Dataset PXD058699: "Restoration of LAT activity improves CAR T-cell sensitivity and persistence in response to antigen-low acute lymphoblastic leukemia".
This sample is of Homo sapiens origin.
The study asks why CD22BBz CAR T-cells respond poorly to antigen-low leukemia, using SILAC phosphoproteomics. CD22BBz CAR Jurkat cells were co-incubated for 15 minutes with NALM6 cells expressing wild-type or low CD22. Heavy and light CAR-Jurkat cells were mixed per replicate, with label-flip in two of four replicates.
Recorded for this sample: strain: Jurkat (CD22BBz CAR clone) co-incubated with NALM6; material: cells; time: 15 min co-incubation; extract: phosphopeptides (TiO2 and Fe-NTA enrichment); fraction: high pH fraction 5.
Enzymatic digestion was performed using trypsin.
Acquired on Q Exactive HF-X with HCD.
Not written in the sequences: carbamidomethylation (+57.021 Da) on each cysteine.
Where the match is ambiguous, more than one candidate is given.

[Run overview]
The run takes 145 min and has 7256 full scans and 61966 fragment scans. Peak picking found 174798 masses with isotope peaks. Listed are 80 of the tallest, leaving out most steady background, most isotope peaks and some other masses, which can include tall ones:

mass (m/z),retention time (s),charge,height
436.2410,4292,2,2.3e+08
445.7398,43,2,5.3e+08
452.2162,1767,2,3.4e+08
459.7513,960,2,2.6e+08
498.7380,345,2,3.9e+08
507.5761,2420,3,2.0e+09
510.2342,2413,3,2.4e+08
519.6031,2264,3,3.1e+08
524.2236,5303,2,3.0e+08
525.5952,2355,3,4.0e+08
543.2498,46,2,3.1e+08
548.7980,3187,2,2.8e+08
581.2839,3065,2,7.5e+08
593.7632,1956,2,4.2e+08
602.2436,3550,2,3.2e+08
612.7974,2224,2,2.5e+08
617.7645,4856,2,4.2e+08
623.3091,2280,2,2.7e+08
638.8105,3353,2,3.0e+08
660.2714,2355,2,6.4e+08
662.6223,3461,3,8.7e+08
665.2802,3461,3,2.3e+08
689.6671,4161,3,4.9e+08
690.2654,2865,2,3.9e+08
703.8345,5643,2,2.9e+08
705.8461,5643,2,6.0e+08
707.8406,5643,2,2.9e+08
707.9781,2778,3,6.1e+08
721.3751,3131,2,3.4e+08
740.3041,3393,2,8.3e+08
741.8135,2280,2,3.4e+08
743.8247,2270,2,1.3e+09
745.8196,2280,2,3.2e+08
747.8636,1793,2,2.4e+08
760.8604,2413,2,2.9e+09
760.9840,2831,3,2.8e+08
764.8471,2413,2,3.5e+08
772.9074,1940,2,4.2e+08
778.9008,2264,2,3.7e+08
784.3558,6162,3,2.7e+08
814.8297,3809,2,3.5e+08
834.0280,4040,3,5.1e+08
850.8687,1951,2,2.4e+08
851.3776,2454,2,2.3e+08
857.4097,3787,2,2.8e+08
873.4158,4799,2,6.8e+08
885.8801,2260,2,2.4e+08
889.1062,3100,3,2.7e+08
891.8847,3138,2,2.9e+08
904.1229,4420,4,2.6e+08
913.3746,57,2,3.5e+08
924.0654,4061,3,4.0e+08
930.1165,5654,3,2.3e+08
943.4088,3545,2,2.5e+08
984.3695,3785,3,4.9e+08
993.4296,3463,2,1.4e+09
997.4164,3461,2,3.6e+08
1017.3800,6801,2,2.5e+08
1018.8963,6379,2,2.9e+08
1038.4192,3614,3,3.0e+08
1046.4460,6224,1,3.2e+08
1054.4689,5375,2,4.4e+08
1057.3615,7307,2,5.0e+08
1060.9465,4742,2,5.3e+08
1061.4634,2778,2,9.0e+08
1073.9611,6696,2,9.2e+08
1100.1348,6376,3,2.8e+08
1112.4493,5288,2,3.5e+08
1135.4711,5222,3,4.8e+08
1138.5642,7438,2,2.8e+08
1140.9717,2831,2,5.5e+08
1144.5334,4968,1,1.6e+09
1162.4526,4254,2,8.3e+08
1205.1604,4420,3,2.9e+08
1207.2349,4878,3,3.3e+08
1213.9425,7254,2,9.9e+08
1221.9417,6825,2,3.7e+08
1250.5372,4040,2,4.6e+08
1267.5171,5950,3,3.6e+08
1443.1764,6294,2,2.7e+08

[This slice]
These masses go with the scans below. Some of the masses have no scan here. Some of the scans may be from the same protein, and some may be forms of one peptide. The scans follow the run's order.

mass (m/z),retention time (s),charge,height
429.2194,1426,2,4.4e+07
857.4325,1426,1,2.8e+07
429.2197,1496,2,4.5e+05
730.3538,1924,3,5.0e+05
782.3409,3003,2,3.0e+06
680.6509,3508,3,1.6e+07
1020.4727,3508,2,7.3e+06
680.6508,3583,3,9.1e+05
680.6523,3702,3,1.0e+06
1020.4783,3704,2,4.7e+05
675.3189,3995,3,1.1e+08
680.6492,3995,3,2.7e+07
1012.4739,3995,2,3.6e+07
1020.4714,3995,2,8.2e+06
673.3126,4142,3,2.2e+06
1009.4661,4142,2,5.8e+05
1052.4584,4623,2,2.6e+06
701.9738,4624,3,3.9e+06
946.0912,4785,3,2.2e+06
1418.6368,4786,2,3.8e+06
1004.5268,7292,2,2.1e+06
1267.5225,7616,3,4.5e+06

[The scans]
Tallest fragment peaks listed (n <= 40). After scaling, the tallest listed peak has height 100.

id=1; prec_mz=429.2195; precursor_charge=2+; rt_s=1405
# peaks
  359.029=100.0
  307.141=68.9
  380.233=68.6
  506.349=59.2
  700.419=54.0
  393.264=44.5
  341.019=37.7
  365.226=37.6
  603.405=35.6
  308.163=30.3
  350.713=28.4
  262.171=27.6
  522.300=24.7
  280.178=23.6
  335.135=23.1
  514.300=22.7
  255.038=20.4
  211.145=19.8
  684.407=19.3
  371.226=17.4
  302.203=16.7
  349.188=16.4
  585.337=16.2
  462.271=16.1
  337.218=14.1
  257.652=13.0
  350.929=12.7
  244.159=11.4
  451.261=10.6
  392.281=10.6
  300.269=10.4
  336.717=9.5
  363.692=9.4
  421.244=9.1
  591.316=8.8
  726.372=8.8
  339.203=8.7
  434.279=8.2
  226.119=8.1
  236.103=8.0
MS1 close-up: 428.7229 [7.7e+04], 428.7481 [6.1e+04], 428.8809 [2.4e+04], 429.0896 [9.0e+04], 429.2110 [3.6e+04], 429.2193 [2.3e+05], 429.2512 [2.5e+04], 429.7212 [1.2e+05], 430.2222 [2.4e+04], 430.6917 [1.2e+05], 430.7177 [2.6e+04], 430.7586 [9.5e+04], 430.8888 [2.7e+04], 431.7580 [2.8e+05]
Fragment assignments:
280.178	y(2) +EK[Label:2H(4)]
393.264	y(3) +I
506.349	y(4) +L
603.405	y(5) +P
302.203	y(5) 2+
255.038	b(2) +SS[Phospho]
262.171	y(2)-H2O
336.717	y(6)-H3PO4 2+
380.233	precursor-H3PO4 2+
Putative peptide: SS[Phospho]PLIEK[Label:2H(4)], probability 0.85 or S[Phospho]SPLIEK[Label:2H(4)], probability 0.10

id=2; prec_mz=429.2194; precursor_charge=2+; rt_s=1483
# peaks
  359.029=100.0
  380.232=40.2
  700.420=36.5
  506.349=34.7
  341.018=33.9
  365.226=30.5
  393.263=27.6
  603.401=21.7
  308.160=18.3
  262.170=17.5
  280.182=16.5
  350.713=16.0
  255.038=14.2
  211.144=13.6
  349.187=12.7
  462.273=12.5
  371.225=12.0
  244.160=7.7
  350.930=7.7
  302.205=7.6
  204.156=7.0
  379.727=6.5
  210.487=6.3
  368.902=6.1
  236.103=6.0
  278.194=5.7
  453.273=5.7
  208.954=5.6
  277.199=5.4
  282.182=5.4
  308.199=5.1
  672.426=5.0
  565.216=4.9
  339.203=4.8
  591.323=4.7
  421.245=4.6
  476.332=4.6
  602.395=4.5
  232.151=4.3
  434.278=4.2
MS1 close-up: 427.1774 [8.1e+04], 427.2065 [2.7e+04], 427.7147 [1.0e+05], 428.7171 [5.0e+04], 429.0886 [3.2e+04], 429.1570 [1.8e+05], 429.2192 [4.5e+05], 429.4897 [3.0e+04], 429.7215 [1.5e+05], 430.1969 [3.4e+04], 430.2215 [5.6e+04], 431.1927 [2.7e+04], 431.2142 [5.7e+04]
The same precursor as scan 1. Shared peaks include scan 1's b(2), y(2), y(3), y(4), y(5) and y(5) 2+.
Fragment assignments:
280.182	y(2) +EK[Label:2H(4)]
393.263	y(3) +I
506.349	y(4) +L
603.401	y(5) +P
302.205	y(5) 2+
255.038	b(2) +SS[Phospho]
262.170	y(2)-H2O
672.426	y(6)-H3PO4
380.232	precursor-H3PO4 2+
453.273	int. PLIE
Putative peptide: SS[Phospho]PLIEK[Label:2H(4)], probability 0.65 or S[Phospho]SPLIEK[Label:2H(4)], probability 0.35

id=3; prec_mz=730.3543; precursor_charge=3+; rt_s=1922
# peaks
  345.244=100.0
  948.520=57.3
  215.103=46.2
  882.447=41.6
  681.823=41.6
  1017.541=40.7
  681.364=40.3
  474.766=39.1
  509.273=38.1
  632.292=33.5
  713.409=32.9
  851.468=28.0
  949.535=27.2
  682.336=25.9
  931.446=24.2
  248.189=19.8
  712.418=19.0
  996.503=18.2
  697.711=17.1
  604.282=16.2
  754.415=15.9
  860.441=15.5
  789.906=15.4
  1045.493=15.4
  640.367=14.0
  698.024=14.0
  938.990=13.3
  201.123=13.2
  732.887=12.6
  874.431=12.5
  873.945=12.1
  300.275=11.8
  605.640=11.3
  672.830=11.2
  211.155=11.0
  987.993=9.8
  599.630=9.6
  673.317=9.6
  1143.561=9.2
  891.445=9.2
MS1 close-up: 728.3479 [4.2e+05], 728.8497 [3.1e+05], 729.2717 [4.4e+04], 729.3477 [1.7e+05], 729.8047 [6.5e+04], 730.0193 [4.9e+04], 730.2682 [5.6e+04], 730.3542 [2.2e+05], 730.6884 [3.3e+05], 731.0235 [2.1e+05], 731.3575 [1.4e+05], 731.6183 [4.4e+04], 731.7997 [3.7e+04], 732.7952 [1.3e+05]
Fragment assignments:
248.189	y(2) +PK[Label:2H(4)]
345.244	y(3) +P
640.367	y(6) +ASH
754.415	y(7) +N
851.468	y(8) +P
948.520	y(9) +P
474.766	y(9) 2+
931.446	y(17) 2+
1045.493	y(19) 2+ +DL
215.103	b(2) +VD
1017.541	y(10)-H3PO4
509.273	y(10)-H3PO4 2+
732.887	y(14)-H3PO4 2+
789.906	y(15)-H3PO4 2+
882.447	y(17)-H3PO4 2+
938.990	y(18)-H3PO4 2+
996.503	y(19)-H3PO4 2+
1143.561	b(11)-H3PO4
604.282	int. PPNASH
Putative peptide: VDLGQNGEEK[Label:2H(4)]S[Phospho]PPNASHPPK[Label:2H(4)], probability 0.99

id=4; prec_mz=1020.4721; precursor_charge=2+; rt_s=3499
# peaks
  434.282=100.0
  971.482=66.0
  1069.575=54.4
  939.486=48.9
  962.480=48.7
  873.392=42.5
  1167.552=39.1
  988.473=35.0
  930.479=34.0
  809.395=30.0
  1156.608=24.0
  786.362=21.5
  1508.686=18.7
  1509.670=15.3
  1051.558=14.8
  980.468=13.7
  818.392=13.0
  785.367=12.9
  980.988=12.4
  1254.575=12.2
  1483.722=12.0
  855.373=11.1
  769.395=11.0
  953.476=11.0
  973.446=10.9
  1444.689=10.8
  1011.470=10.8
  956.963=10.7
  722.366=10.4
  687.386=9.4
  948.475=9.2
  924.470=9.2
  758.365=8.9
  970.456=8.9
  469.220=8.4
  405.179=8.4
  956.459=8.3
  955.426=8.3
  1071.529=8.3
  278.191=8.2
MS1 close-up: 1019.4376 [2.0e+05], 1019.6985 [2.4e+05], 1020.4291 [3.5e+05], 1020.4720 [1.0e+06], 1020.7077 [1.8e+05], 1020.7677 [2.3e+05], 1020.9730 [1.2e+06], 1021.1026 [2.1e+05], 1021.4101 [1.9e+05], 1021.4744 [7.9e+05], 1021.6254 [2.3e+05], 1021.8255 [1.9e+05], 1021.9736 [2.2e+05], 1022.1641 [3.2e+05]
Fragment assignments:
434.282	y(4)
785.367	y(7) +PSS[Phospho]
973.446	y(9) +ST
1167.552	y(11) +PP
1254.575	y(12) +S
818.392	y(15) 2+ +PFH
405.179	b(4)
786.362	b(7) +PFH
873.392	b(8) +S
970.456	b(9) +P
687.386	y(7)-H3PO4
955.426	y(9)-H2O
1069.575	y(11)-H3PO4
1156.608	y(12)-H3PO4
769.395	y(15)-H3PO4 2+
722.366	b(7)-CH4SO
809.395	b(8)-CH4SO
1508.686	b(15)-H3PO4
758.365	a(7)
971.482	precursor-H3PO4 2+
988.473	precursor-CH4SO 2+
1011.470	precursor-H2O 2+
469.220	int. SPFH
Putative peptide: AM[Oxidation]VSPFHSPPSTPSS[Phospho]PGVR[Label:13C(6)], probability 0.85 or something unlisted, probability 0.15

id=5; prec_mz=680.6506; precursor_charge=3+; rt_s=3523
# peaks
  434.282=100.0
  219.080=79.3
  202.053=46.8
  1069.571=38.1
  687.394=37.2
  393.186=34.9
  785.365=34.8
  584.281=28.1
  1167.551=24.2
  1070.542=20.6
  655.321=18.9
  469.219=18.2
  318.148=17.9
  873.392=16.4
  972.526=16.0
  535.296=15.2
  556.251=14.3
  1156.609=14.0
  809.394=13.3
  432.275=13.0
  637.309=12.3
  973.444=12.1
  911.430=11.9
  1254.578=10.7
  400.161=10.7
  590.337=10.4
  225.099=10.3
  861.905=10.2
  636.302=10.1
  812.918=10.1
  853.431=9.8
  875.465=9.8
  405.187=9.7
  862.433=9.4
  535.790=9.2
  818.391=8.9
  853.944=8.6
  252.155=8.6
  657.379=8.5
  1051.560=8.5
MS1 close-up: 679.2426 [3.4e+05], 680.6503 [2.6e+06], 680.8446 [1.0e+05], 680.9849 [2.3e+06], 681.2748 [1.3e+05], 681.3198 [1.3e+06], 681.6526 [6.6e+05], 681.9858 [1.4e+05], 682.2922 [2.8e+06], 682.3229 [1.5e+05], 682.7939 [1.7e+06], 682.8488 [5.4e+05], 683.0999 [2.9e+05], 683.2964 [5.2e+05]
Same neutral mass as scan 4, in a different charge state and at about the same time. Shared peaks include that scan's b(8), y(4), y(7), y(9), y(11), y(12) and y(15) 2+.
Fragment assignments:
434.282	y(4)
785.365	y(7) +PSS[Phospho]
393.186	y(7) 2+
973.444	y(9) +ST
1167.551	y(11) +PP
584.281	y(11) 2+
1254.578	y(12) +S
818.391	y(15) 2+ +PFH
861.905	y(16) 2+ +S
911.430	y(17) 2+ +V
219.080	b(2) +AM[Oxidation]
318.148	b(3) +V
873.392	b(8)
252.155	y(5)-H3PO4 2+
590.337	y(6)-H3PO4
687.394	y(7)-H3PO4
875.465	y(9)-H3PO4
972.526	y(10)-H3PO4
1069.571	y(11)-H3PO4
535.296	y(11)-H3PO4 2+
1156.609	y(12)-H3PO4
812.918	y(16)-H3PO4 2+
809.394	b(8)-CH4SO
225.099	int. HS
469.219	int. SPFH
Putative peptide: AM[Oxidation]VSPFHSPPSTPSS[Phospho]PGVR[Label:13C(6)], probability 0.90 or AM[Oxidation]VSPFHSPPSTPS[Phospho]SPGVR[Label:13C(6)], probability 0.10

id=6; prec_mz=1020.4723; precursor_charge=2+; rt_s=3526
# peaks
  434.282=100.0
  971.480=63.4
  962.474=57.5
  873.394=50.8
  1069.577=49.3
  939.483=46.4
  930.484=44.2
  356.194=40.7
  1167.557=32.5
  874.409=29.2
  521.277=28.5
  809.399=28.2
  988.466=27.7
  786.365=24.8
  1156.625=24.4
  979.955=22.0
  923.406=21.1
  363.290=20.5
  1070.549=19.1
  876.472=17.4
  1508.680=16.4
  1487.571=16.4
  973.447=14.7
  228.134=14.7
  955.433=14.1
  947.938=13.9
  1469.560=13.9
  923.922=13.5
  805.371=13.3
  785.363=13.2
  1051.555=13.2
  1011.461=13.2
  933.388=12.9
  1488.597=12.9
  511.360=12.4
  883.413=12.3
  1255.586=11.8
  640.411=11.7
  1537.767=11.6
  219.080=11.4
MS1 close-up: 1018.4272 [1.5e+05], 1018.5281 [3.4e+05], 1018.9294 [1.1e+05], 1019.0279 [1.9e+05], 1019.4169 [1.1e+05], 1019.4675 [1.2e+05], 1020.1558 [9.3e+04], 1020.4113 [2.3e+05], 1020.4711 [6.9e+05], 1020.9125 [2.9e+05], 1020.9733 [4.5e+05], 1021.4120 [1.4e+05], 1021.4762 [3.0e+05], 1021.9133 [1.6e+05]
The same neutral mass as scan 5, in a different charge state and at about the same time. Recurring here: that scan's b(2), b(8), y(4), y(7), y(9) and y(11).
Fragment assignments:
434.282	y(4)
785.363	y(7) +PSS[Phospho]
973.447	y(9) +ST
1167.557	y(11) +PP
219.080	b(2) +AM[Oxidation]
786.365	b(7)
873.394	b(8) +S
1255.586	b(12)
955.433	y(9)-H2O
1069.577	y(11)-H3PO4
1156.625	y(12)-H3PO4
1537.767	y(15)-H3PO4
809.399	b(8)-CH4SO
1508.680	b(15)-H3PO4
971.480	precursor-H3PO4 2+
1011.461	precursor-H2O 2+
Putative peptide: AM[Oxidation]VSPFHSPPSTPSS[Phospho]PGVR[Label:13C(6)], probability 0.85 or something unlisted, probability 0.15

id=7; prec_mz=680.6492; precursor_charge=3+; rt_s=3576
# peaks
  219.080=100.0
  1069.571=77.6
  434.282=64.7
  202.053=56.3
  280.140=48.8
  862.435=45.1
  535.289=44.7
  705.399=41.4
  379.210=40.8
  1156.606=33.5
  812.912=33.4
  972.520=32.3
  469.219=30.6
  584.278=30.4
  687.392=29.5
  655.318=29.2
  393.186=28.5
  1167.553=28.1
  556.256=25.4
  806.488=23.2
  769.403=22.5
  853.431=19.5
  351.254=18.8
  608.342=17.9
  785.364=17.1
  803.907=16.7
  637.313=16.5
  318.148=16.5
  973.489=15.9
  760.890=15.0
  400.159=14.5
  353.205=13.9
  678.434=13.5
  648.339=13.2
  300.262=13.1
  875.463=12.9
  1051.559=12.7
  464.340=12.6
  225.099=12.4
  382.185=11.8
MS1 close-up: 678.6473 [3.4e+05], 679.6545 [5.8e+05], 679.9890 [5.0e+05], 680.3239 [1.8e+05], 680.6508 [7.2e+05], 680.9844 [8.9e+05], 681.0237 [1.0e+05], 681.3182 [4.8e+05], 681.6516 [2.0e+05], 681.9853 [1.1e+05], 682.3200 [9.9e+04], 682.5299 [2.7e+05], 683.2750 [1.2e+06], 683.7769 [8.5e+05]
The same precursor as scan 5. A modification may sit on another residue here, which would move the fragments between the two sites. Recurring here: that scan's b(2), b(3), y(4), y(11) and y(11) 2+.
Fragment assignments:
434.282	y(4)
608.342	y(6) +SS
705.399	y(7) +P
353.205	y(7) 2+
1167.553	y(11)
584.278	y(11) 2+
219.080	b(2) +AM[Oxidation]
318.148	b(3) +V
687.392	y(7)-H2O
875.463	y(9)-H3PO4
972.520	y(10)-H3PO4
1069.571	y(11)-H3PO4
535.289	y(11)-H3PO4 2+
1156.606	y(12)-H3PO4
769.403	y(15)-H3PO4 2+
812.912	y(16)-H3PO4 2+
225.099	int. HS
382.185	int. PFH
469.219	int. SPFH
Putative peptide: AM[Oxidation]VSPFHSPPST[Phospho]PSSPGVR[Label:13C(6)], probability 0.55 or AM[Oxidation]VSPFHSPPS[Phospho]TPSSPGVR[Label:13C(6)], probability 0.35 or AM[Oxidation]VSPFHSPPSTPSS[Phospho]PGVR[Label:13C(6)], probability 0.05

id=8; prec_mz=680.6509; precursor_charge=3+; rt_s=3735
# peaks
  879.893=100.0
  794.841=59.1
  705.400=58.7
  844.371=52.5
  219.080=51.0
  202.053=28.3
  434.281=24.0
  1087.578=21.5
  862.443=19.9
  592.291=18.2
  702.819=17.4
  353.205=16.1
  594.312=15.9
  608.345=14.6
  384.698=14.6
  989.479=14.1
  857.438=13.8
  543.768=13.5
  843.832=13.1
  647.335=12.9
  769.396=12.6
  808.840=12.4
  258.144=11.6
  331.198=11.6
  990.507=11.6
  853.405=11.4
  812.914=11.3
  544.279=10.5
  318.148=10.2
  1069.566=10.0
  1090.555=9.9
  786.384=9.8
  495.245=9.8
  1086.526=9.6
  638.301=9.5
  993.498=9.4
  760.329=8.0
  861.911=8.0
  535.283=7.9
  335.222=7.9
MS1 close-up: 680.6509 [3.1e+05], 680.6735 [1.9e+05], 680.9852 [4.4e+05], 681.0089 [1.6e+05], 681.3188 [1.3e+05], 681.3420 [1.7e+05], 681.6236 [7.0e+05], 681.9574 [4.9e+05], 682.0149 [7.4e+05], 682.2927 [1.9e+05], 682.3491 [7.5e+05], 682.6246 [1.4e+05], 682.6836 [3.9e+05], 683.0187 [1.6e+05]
The same precursor as scan 5, but 4 min later. A modification may sit on another residue here, which would move the fragments between the two sites. The peaks in common include that scan's b(2), b(3), y(4) and y(16) 2+.
Fragment assignments:
434.281	y(4)
608.345	y(6) +SS
705.400	y(7) +P
353.205	y(7) 2+
1087.578	y(11)
861.911	y(16) 2+
219.080	b(2) +AM[Oxidation]
318.148	b(3) +V
760.329	b(14) 2+
1069.566	y(11)-H2O
535.283	y(11)-H2O 2+
647.335	y(13)-H3PO4 2+
769.396	y(15)-H3PO4 2+
812.914	y(16)-H3PO4 2+
862.443	y(17)-H3PO4 2+
794.841	b(15)-H2O 2+
Putative peptide: AM[Oxidation]VSPFHS[Phospho]PPSTPSSPGVR[Label:13C(6)], probability 0.90 or AM[Oxidation]VSPFHSPPST[Phospho]PSSPGVR[Label:13C(6)], probability 0.05

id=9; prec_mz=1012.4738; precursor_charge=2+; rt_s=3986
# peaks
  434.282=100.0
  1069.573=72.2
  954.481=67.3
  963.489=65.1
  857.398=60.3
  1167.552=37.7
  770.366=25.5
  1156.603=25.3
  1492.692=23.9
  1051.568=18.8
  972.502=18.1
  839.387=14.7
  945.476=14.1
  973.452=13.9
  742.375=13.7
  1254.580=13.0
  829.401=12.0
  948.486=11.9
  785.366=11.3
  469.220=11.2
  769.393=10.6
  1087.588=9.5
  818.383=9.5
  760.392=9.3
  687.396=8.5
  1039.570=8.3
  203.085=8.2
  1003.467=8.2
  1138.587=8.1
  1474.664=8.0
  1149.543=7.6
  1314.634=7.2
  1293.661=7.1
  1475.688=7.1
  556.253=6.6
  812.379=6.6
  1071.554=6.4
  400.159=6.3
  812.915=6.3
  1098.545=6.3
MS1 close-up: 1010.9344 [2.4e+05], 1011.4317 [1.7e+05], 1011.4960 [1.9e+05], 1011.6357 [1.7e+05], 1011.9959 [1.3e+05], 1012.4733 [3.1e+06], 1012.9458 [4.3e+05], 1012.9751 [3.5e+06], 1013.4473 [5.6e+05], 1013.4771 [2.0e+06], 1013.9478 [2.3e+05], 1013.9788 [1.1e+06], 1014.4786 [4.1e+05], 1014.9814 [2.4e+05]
Against scan 4, the neutral mass is about 16.00 Da lighter. The peaks in common include that scan's y(4), y(7), y(9), y(11), y(12) and y(15) 2+. Shifted by that mass: that scan's b(7) to 770.366, b(8) to 857.398.
Fragment assignments:
434.282	y(4)
785.366	y(7) +PSS[Phospho]
973.452	y(9) +ST
1167.552	y(11) +PP
1254.580	y(12) +S
818.383	y(15) 2+ +PFH
203.085	b(2) +AM
770.366	b(7)
857.398	b(8) +S
1069.573	y(11)-H3PO4
1149.543	y(11)-H2O
1156.603	y(12)-H3PO4
1293.661	y(13)-H3PO4
769.393	y(15)-H3PO4 2+
812.915	y(16)-H3PO4 2+
839.387	b(8)-H2O
1492.692	b(15)-H3PO4
742.375	a(7)
829.401	a(8)
963.489	precursor-H3PO4 2+
1003.467	precursor-H2O 2+
469.220	int. SPFH
Putative peptide: AMVSPFHSPPSTPSS[Phospho]PGVR[Label:13C(6)], probability 0.95

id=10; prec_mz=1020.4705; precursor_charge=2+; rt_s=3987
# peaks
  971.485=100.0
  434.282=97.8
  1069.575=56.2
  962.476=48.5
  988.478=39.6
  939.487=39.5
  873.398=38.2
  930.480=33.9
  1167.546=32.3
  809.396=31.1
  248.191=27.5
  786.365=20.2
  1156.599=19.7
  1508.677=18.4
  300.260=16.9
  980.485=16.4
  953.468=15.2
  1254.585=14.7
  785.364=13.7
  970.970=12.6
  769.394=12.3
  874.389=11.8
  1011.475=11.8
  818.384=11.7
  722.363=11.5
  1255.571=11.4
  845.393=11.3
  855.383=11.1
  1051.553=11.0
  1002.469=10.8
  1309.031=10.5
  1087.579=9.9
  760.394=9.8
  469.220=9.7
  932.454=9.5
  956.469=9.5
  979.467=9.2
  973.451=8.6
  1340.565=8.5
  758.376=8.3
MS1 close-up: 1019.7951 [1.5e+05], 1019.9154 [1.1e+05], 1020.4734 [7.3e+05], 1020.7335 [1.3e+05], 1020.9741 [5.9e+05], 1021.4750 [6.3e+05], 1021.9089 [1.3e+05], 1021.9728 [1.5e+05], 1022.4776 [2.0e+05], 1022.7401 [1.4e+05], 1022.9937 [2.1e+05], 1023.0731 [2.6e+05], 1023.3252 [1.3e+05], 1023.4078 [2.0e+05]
Same precursor as scan 4, but 8 min later. Recurring here: that scan's b(7), b(8), y(4), y(7), y(9), y(11), y(12) and y(15) 2+.
Fragment assignments:
434.282	y(4)
785.364	y(7) +PSS[Phospho]
973.451	y(9) +ST
1167.546	y(11) +PP
1254.585	y(12) +S
818.384	y(15) 2+ +PFH
786.365	b(7)
873.398	b(8) +S
1255.571	b(12)
1069.575	y(11)-H3PO4
1156.599	y(12)-H3PO4
769.394	y(15)-H3PO4 2+
722.363	b(7)-CH4SO
809.396	b(8)-CH4SO
855.383	b(8)-H2O
1508.677	b(15)-H3PO4
845.393	a(8)
971.485	precursor-H3PO4 2+
988.478	precursor-CH4SO 2+
1011.475	precursor-H2O 2+
469.220	int. SPFH
Putative peptide: AM[Oxidation]VSPFHSPPSTPSS[Phospho]PGVR[Label:13C(6)], probability 0.85 or something unlisted, probability 0.15

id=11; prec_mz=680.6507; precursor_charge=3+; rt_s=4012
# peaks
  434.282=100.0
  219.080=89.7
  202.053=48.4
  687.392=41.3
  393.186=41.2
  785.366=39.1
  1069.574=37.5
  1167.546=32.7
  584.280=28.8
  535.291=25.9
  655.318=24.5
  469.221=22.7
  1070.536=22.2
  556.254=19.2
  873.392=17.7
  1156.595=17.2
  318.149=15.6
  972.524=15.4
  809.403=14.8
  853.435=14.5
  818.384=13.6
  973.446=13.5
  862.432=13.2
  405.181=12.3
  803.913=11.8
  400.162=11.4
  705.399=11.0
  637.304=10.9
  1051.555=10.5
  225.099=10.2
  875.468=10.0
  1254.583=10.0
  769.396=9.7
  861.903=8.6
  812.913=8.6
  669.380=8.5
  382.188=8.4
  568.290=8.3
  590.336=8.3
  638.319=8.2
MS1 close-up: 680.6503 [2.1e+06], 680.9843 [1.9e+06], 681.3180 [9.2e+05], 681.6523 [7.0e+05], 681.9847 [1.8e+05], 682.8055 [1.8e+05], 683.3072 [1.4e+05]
Same neutral mass as scan 6, in a different charge state, but 8 min later. Shared peaks include scan 6's b(2), b(8), y(4), y(7), y(9) and y(11).
Fragment assignments:
434.282	y(4)
785.366	y(7) +PSS[Phospho]
393.186	y(7) 2+
973.446	y(9) +ST
1167.546	y(11) +PP
584.280	y(11) 2+
1254.583	y(12) +S
818.384	y(15) 2+ +PFH
861.903	y(16) 2+ +S
219.080	b(2) +AM[Oxidation]
318.149	b(3) +V
405.181	b(4) +S
873.392	b(8)
590.336	y(6)-H3PO4
687.392	y(7)-H3PO4
875.468	y(9)-H3PO4
972.524	y(10)-H3PO4
1069.574	y(11)-H3PO4
535.291	y(11)-H3PO4 2+
769.396	y(15)-H3PO4 2+
812.913	y(16)-H3PO4 2+
225.099	int. HS
382.188	int. PFH
469.221	int. SPFH
Putative peptide: AM[Oxidation]VSPFHSPPSTPSS[Phospho]PGVR[Label:13C(6)], probability 0.85 or AM[Oxidation]VSPFHSPPSTPS[Phospho]SPGVR[Label:13C(6)], probability 0.10

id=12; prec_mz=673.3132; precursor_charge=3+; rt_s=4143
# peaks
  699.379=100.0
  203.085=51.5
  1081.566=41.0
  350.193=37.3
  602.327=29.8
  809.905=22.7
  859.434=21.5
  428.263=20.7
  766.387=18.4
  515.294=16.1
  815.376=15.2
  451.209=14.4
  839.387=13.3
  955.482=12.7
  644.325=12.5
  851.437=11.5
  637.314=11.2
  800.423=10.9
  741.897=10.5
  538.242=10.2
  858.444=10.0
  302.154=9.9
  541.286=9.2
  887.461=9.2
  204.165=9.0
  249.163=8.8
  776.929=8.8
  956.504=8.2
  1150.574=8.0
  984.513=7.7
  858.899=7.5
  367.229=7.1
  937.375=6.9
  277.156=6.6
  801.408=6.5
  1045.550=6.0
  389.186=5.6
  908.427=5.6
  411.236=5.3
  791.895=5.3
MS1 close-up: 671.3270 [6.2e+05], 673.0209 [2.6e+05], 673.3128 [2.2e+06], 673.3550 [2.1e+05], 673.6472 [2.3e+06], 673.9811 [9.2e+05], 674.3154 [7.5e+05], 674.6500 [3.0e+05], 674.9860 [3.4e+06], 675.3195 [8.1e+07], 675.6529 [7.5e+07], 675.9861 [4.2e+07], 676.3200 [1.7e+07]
Relative to scan 9, the neutral mass is about 6.02 Da lighter. Recurring here: scan 9's b(2). Shifted by that mass, divided by the ion's charge: that scan's y(4) to 428.263, y(15) 2+ to 815.376.
Fragment assignments:
428.263	y(4)
515.294	y(5) +S
602.327	y(6) +S
699.379	y(7) +P
350.193	y(7) 2+
800.423	y(8) +T
887.461	y(9) +S
984.513	y(10) +P
1081.566	y(11) +P
541.286	y(11) 2+
815.376	y(15) 2+
858.899	y(16) 2+ +S
908.427	y(17) 2+ +V
203.085	b(2) +AM
302.154	b(3) +V
389.186	b(4) +S
411.236	y(4)-NH3
644.325	y(13)-H3PO4 2+
766.387	y(15)-H3PO4 2+
809.905	y(16)-H3PO4 2+
859.434	y(17)-H3PO4 2+
839.387	b(8)-H3PO4
Putative peptide: AMVSPFHS[Phospho]PPSTPSSPGVR, probability 0.99

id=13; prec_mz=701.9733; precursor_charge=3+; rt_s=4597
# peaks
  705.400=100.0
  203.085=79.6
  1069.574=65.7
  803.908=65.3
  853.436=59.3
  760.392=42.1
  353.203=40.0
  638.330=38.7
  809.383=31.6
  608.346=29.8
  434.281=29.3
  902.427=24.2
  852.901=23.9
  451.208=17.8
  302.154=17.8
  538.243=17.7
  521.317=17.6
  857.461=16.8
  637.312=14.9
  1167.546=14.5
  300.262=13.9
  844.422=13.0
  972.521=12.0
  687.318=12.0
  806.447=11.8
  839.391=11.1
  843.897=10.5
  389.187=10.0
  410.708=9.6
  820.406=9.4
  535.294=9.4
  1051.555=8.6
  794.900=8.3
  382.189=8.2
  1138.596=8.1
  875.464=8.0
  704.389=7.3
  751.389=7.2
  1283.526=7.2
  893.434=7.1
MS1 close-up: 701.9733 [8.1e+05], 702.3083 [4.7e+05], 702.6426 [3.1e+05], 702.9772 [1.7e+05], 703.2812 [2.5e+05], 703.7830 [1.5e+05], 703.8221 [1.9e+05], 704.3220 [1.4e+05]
Relative to scan 9, the neutral mass is about 79.97 Da heavier. Recurring here: scan 9's b(2), y(4) and y(11).
Fragment assignments:
434.281	y(4)
521.317	y(5) +S
608.346	y(6) +S
705.400	y(7) +P
353.203	y(7) 2+
806.447	y(8) +T
1167.546	y(11) +PPS[Phospho]
203.085	b(2) +AM
302.154	b(3) +V
389.187	b(4) +S
875.464	y(9)-H3PO4
972.521	y(10)-H3PO4
1069.574	y(11)-H3PO4
535.294	y(11)-H3PO4 2+
687.318	y(13)-H3PO4 2+
809.383	y(15)-H3PO4 2+
852.901	y(16)-H3PO4 2+
902.427	y(17)-H3PO4 2+
839.391	b(8)-H3PO4
382.189	int. PFH
Putative peptide: AMVSPFHS[Phospho]PPS[Phospho]TPSSPGVR[Label:13C(6)], probability 0.90 or AMVSPFHS[Phospho]PPST[Phospho]PSSPGVR[Label:13C(6)], probability 0.05

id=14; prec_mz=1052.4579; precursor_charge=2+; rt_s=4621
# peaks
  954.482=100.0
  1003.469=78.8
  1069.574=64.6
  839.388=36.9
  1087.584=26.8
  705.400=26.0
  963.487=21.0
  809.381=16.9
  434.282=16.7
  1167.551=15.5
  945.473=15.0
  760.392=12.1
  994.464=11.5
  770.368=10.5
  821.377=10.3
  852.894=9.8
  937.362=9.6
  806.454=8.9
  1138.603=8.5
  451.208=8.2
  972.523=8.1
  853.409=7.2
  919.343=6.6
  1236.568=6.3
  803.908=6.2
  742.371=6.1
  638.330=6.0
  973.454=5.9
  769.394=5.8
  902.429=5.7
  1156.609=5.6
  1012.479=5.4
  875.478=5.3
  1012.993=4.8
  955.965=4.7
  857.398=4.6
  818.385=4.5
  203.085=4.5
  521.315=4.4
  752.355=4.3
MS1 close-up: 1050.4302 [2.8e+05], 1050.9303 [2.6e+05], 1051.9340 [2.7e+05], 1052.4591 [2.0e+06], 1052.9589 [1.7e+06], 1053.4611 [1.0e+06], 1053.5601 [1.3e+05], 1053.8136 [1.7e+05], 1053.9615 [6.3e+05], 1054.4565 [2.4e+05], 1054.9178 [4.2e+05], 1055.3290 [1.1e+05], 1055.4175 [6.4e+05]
Same neutral mass as scan 13, in a different charge state and at about the same time. Shared peaks include that scan's b(2), y(4), y(5), y(7), y(8) and y(11).
Fragment assignments:
434.282	y(4)
521.315	y(5) +S
705.400	y(7) +PS
806.454	y(8) +T
973.454	y(9) +S[Phospho]
1167.551	y(11) +PP
203.085	b(2) +AM
770.368	b(7)
937.362	b(8) +S[Phospho]
875.478	y(9)-H3PO4
972.523	y(10)-H3PO4
1069.574	y(11)-H3PO4
1236.568	y(12)-H3PO4
809.381	y(15)-H3PO4 2+
852.894	y(16)-H3PO4 2+
902.429	y(17)-H3PO4 2+
752.355	b(7)-H2O
839.388	b(8)-H3PO4
919.343	b(8)-H2O
742.371	a(7)
1003.469	precursor-H3PO4 2+
Putative peptide: AMVSPFHS[Phospho]PPS[Phospho]TPSSPGVR[Label:13C(6)], probability 0.55 or AMVS[Phospho]PFHSPPS[Phospho]TPSSPGVR[Label:13C(6)], probability 0.20 or AMVSPFHS[Phospho]PPST[Phospho]PSSPGVR[Label:13C(6)], probability 0.15 or AMVS[Phospho]PFHSPPST[Phospho]PSSPGVR[Label:13C(6)], probability 0.05

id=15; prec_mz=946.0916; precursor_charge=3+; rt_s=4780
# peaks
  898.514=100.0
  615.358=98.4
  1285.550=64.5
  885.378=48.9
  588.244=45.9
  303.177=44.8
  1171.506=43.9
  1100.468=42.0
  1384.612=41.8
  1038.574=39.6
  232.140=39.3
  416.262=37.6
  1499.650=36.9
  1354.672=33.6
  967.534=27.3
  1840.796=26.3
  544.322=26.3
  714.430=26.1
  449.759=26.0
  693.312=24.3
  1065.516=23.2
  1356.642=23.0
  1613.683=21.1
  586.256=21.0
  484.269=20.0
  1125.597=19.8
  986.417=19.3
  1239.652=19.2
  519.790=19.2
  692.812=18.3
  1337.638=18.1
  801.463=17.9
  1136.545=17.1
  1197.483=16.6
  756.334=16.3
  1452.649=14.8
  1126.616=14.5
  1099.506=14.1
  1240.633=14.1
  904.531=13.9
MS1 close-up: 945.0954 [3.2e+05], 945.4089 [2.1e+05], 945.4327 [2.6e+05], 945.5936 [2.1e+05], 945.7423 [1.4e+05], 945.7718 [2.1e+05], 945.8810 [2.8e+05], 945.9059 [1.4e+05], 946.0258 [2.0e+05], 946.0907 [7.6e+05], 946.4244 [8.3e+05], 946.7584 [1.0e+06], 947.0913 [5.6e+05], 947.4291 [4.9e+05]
Fragment assignments:
232.140	y(2) +GR
303.177	y(3) +A
416.262	y(4) +L
544.322	y(5) +Q
615.358	y(6) +A
714.430	y(7) +V
801.463	y(8) +S
898.514	y(9) +P
449.759	y(9) 2+
1065.516	y(10) +S[Phospho]
1136.545	y(11) +A
1452.649	y(14) +DNS
588.244	b(4)
756.334	b(6) +PA
885.378	b(7) +E
986.417	b(8) +T
1100.468	b(9) +N
1171.506	b(10) +A
586.256	b(10) 2+
1285.550	b(11) +N
1384.612	b(12) +V
692.812	b(12) 2+
1499.650	b(13) +D
1613.683	b(14) +N
967.534	y(10)-H3PO4
484.269	y(10)-H3PO4 2+
1038.574	y(11)-H3PO4
519.790	y(11)-H3PO4 2+
1125.597	y(12)-H3PO4
1239.652	y(13)-H3PO4
1354.672	y(14)-H3PO4
693.312	b(12) 2+ 13C
Putative peptide: [Acetyl]-MEERPAETNANVDNSAS[Phospho]PSVAQLAGR, probability 0.99

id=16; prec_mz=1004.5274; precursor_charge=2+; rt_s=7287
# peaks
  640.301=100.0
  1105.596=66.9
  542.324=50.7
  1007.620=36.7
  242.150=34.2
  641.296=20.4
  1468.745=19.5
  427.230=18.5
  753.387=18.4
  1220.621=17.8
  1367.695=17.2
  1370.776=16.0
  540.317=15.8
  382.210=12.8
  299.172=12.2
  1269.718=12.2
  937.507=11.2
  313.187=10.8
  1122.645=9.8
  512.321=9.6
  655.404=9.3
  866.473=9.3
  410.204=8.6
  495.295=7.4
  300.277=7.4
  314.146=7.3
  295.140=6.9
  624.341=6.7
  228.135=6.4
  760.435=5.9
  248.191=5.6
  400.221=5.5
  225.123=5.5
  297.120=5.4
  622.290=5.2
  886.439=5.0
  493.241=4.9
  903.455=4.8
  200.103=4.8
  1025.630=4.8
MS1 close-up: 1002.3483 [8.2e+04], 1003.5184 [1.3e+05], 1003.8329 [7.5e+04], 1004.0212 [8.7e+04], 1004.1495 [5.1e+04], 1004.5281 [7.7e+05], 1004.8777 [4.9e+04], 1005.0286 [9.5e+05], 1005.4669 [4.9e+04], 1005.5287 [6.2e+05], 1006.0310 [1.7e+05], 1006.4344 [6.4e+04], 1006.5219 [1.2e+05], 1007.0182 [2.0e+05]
Fragment assignments:
248.191	y(2) +PK[Label:2H(4)]
640.301	y(6)
753.387	y(7) +L
866.473	y(8) +L
937.507	y(9) +A
1105.596	y(11) +PA
1220.621	y(12) +D
1367.695	y(13) +F
1468.745	y(14) +T
242.150	b(2) +LQ
313.187	b(3) +A
427.230	b(4) +N
540.317	b(5) +L
903.455	b(8) +TFD
542.324	y(6)-H3PO4
622.290	y(6)-H2O
655.404	y(7)-H3PO4
1007.620	y(11)-H3PO4
1122.645	y(12)-H3PO4
1269.718	y(13)-H3PO4
1370.776	y(14)-H3PO4
225.123	b(2)-NH3
410.204	b(4)-NH3
624.341	b(6)-NH3
886.439	b(8)-NH3
512.321	a(5)
200.103	int. QA
228.135	int. NL
299.172	int. ANL
314.146	int. QAN
400.221	int. ANLT
Putative peptide: LQANLTFDPAALLPGAS[Phospho]PK[Label:2H(4)], probability 0.99

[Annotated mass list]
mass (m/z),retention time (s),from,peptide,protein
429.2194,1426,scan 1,SS[Phospho]PLIEK[Label:2H(4)] (site uncertain),RCSD1 (or a close relative)
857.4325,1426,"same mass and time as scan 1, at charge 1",SS[Phospho]PLIEK[Label:2H(4)] (site uncertain),RCSD1 (or a close relative)
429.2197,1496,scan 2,SS[Phospho]PLIEK[Label:2H(4)] (site uncertain),RCSD1 (or a close relative)
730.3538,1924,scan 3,VDLGQNGEEK[Label:2H(4)]S[Phospho]PPNASHPPK[Label:2H(4)],RCSD1
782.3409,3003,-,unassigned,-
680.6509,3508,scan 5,AM[Oxidation]VSPFHSPPSTPSS[Phospho]PGVR[Label:13C(6)] (site uncertain),RCSD1
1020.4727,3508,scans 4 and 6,AM[Oxidation]VSPFHSPPSTPSS[Phospho]PGVR[Label:13C(6)],RCSD1
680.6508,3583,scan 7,AM[Oxidation]VSPFHSPPST[Phospho]PSSPGVR[Label:13C(6)] (site uncertain),RCSD1
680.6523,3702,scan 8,AM[Oxidation]VSPFHS[Phospho]PPSTPSSPGVR[Label:13C(6)] (site uncertain),RCSD1
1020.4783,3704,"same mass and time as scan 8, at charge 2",AM[Oxidation]VSPFHS[Phospho]PPSTPSSPGVR[Label:13C(6)] (site uncertain),RCSD1
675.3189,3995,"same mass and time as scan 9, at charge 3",AMVSPFHSPPSTPSS[Phospho]PGVR[Label:13C(6)],RCSD1
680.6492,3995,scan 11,AM[Oxidation]VSPFHSPPSTPSS[Phospho]PGVR[Label:13C(6)] (site uncertain),RCSD1
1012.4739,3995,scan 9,AMVSPFHSPPSTPSS[Phospho]PGVR[Label:13C(6)],RCSD1
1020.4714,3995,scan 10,AM[Oxidation]VSPFHSPPSTPSS[Phospho]PGVR[Label:13C(6)],RCSD1
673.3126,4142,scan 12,AMVSPFHS[Phospho]PPSTPSSPGVR,RCSD1
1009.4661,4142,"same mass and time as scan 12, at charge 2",AMVSPFHS[Phospho]PPSTPSSPGVR,RCSD1
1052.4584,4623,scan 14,AMVSPFHS[Phospho]PPS[Phospho]TPSSPGVR[Label:13C(6)] (site uncertain),RCSD1
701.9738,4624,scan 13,AMVSPFHS[Phospho]PPS[Phospho]TPSSPGVR[Label:13C(6)] (site uncertain),RCSD1
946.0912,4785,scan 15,[Acetyl]-MEERPAETNANVDNSAS[Phospho]PSVAQLAGR,RCSD1
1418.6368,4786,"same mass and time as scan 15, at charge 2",[Acetyl]-MEERPAETNANVDNSAS[Phospho]PSVAQLAGR,RCSD1
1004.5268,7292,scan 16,LQANLTFDPAALLPGAS[Phospho]PK[Label:2H(4)],RCSD1
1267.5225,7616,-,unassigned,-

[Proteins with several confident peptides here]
- Scans 1, 2, 3, 4, 5, 6, 7, 8, 9, 10, 11, 12, 13, 14, 15 and 16: 5 peptides of CapZ-interacting protein (RCSD1, Q6JBY9). These scans cover residues 1-26, 58-77, 82-107 and 113-131 of its 416 residues. 1 of the peptides could also come from a close relative.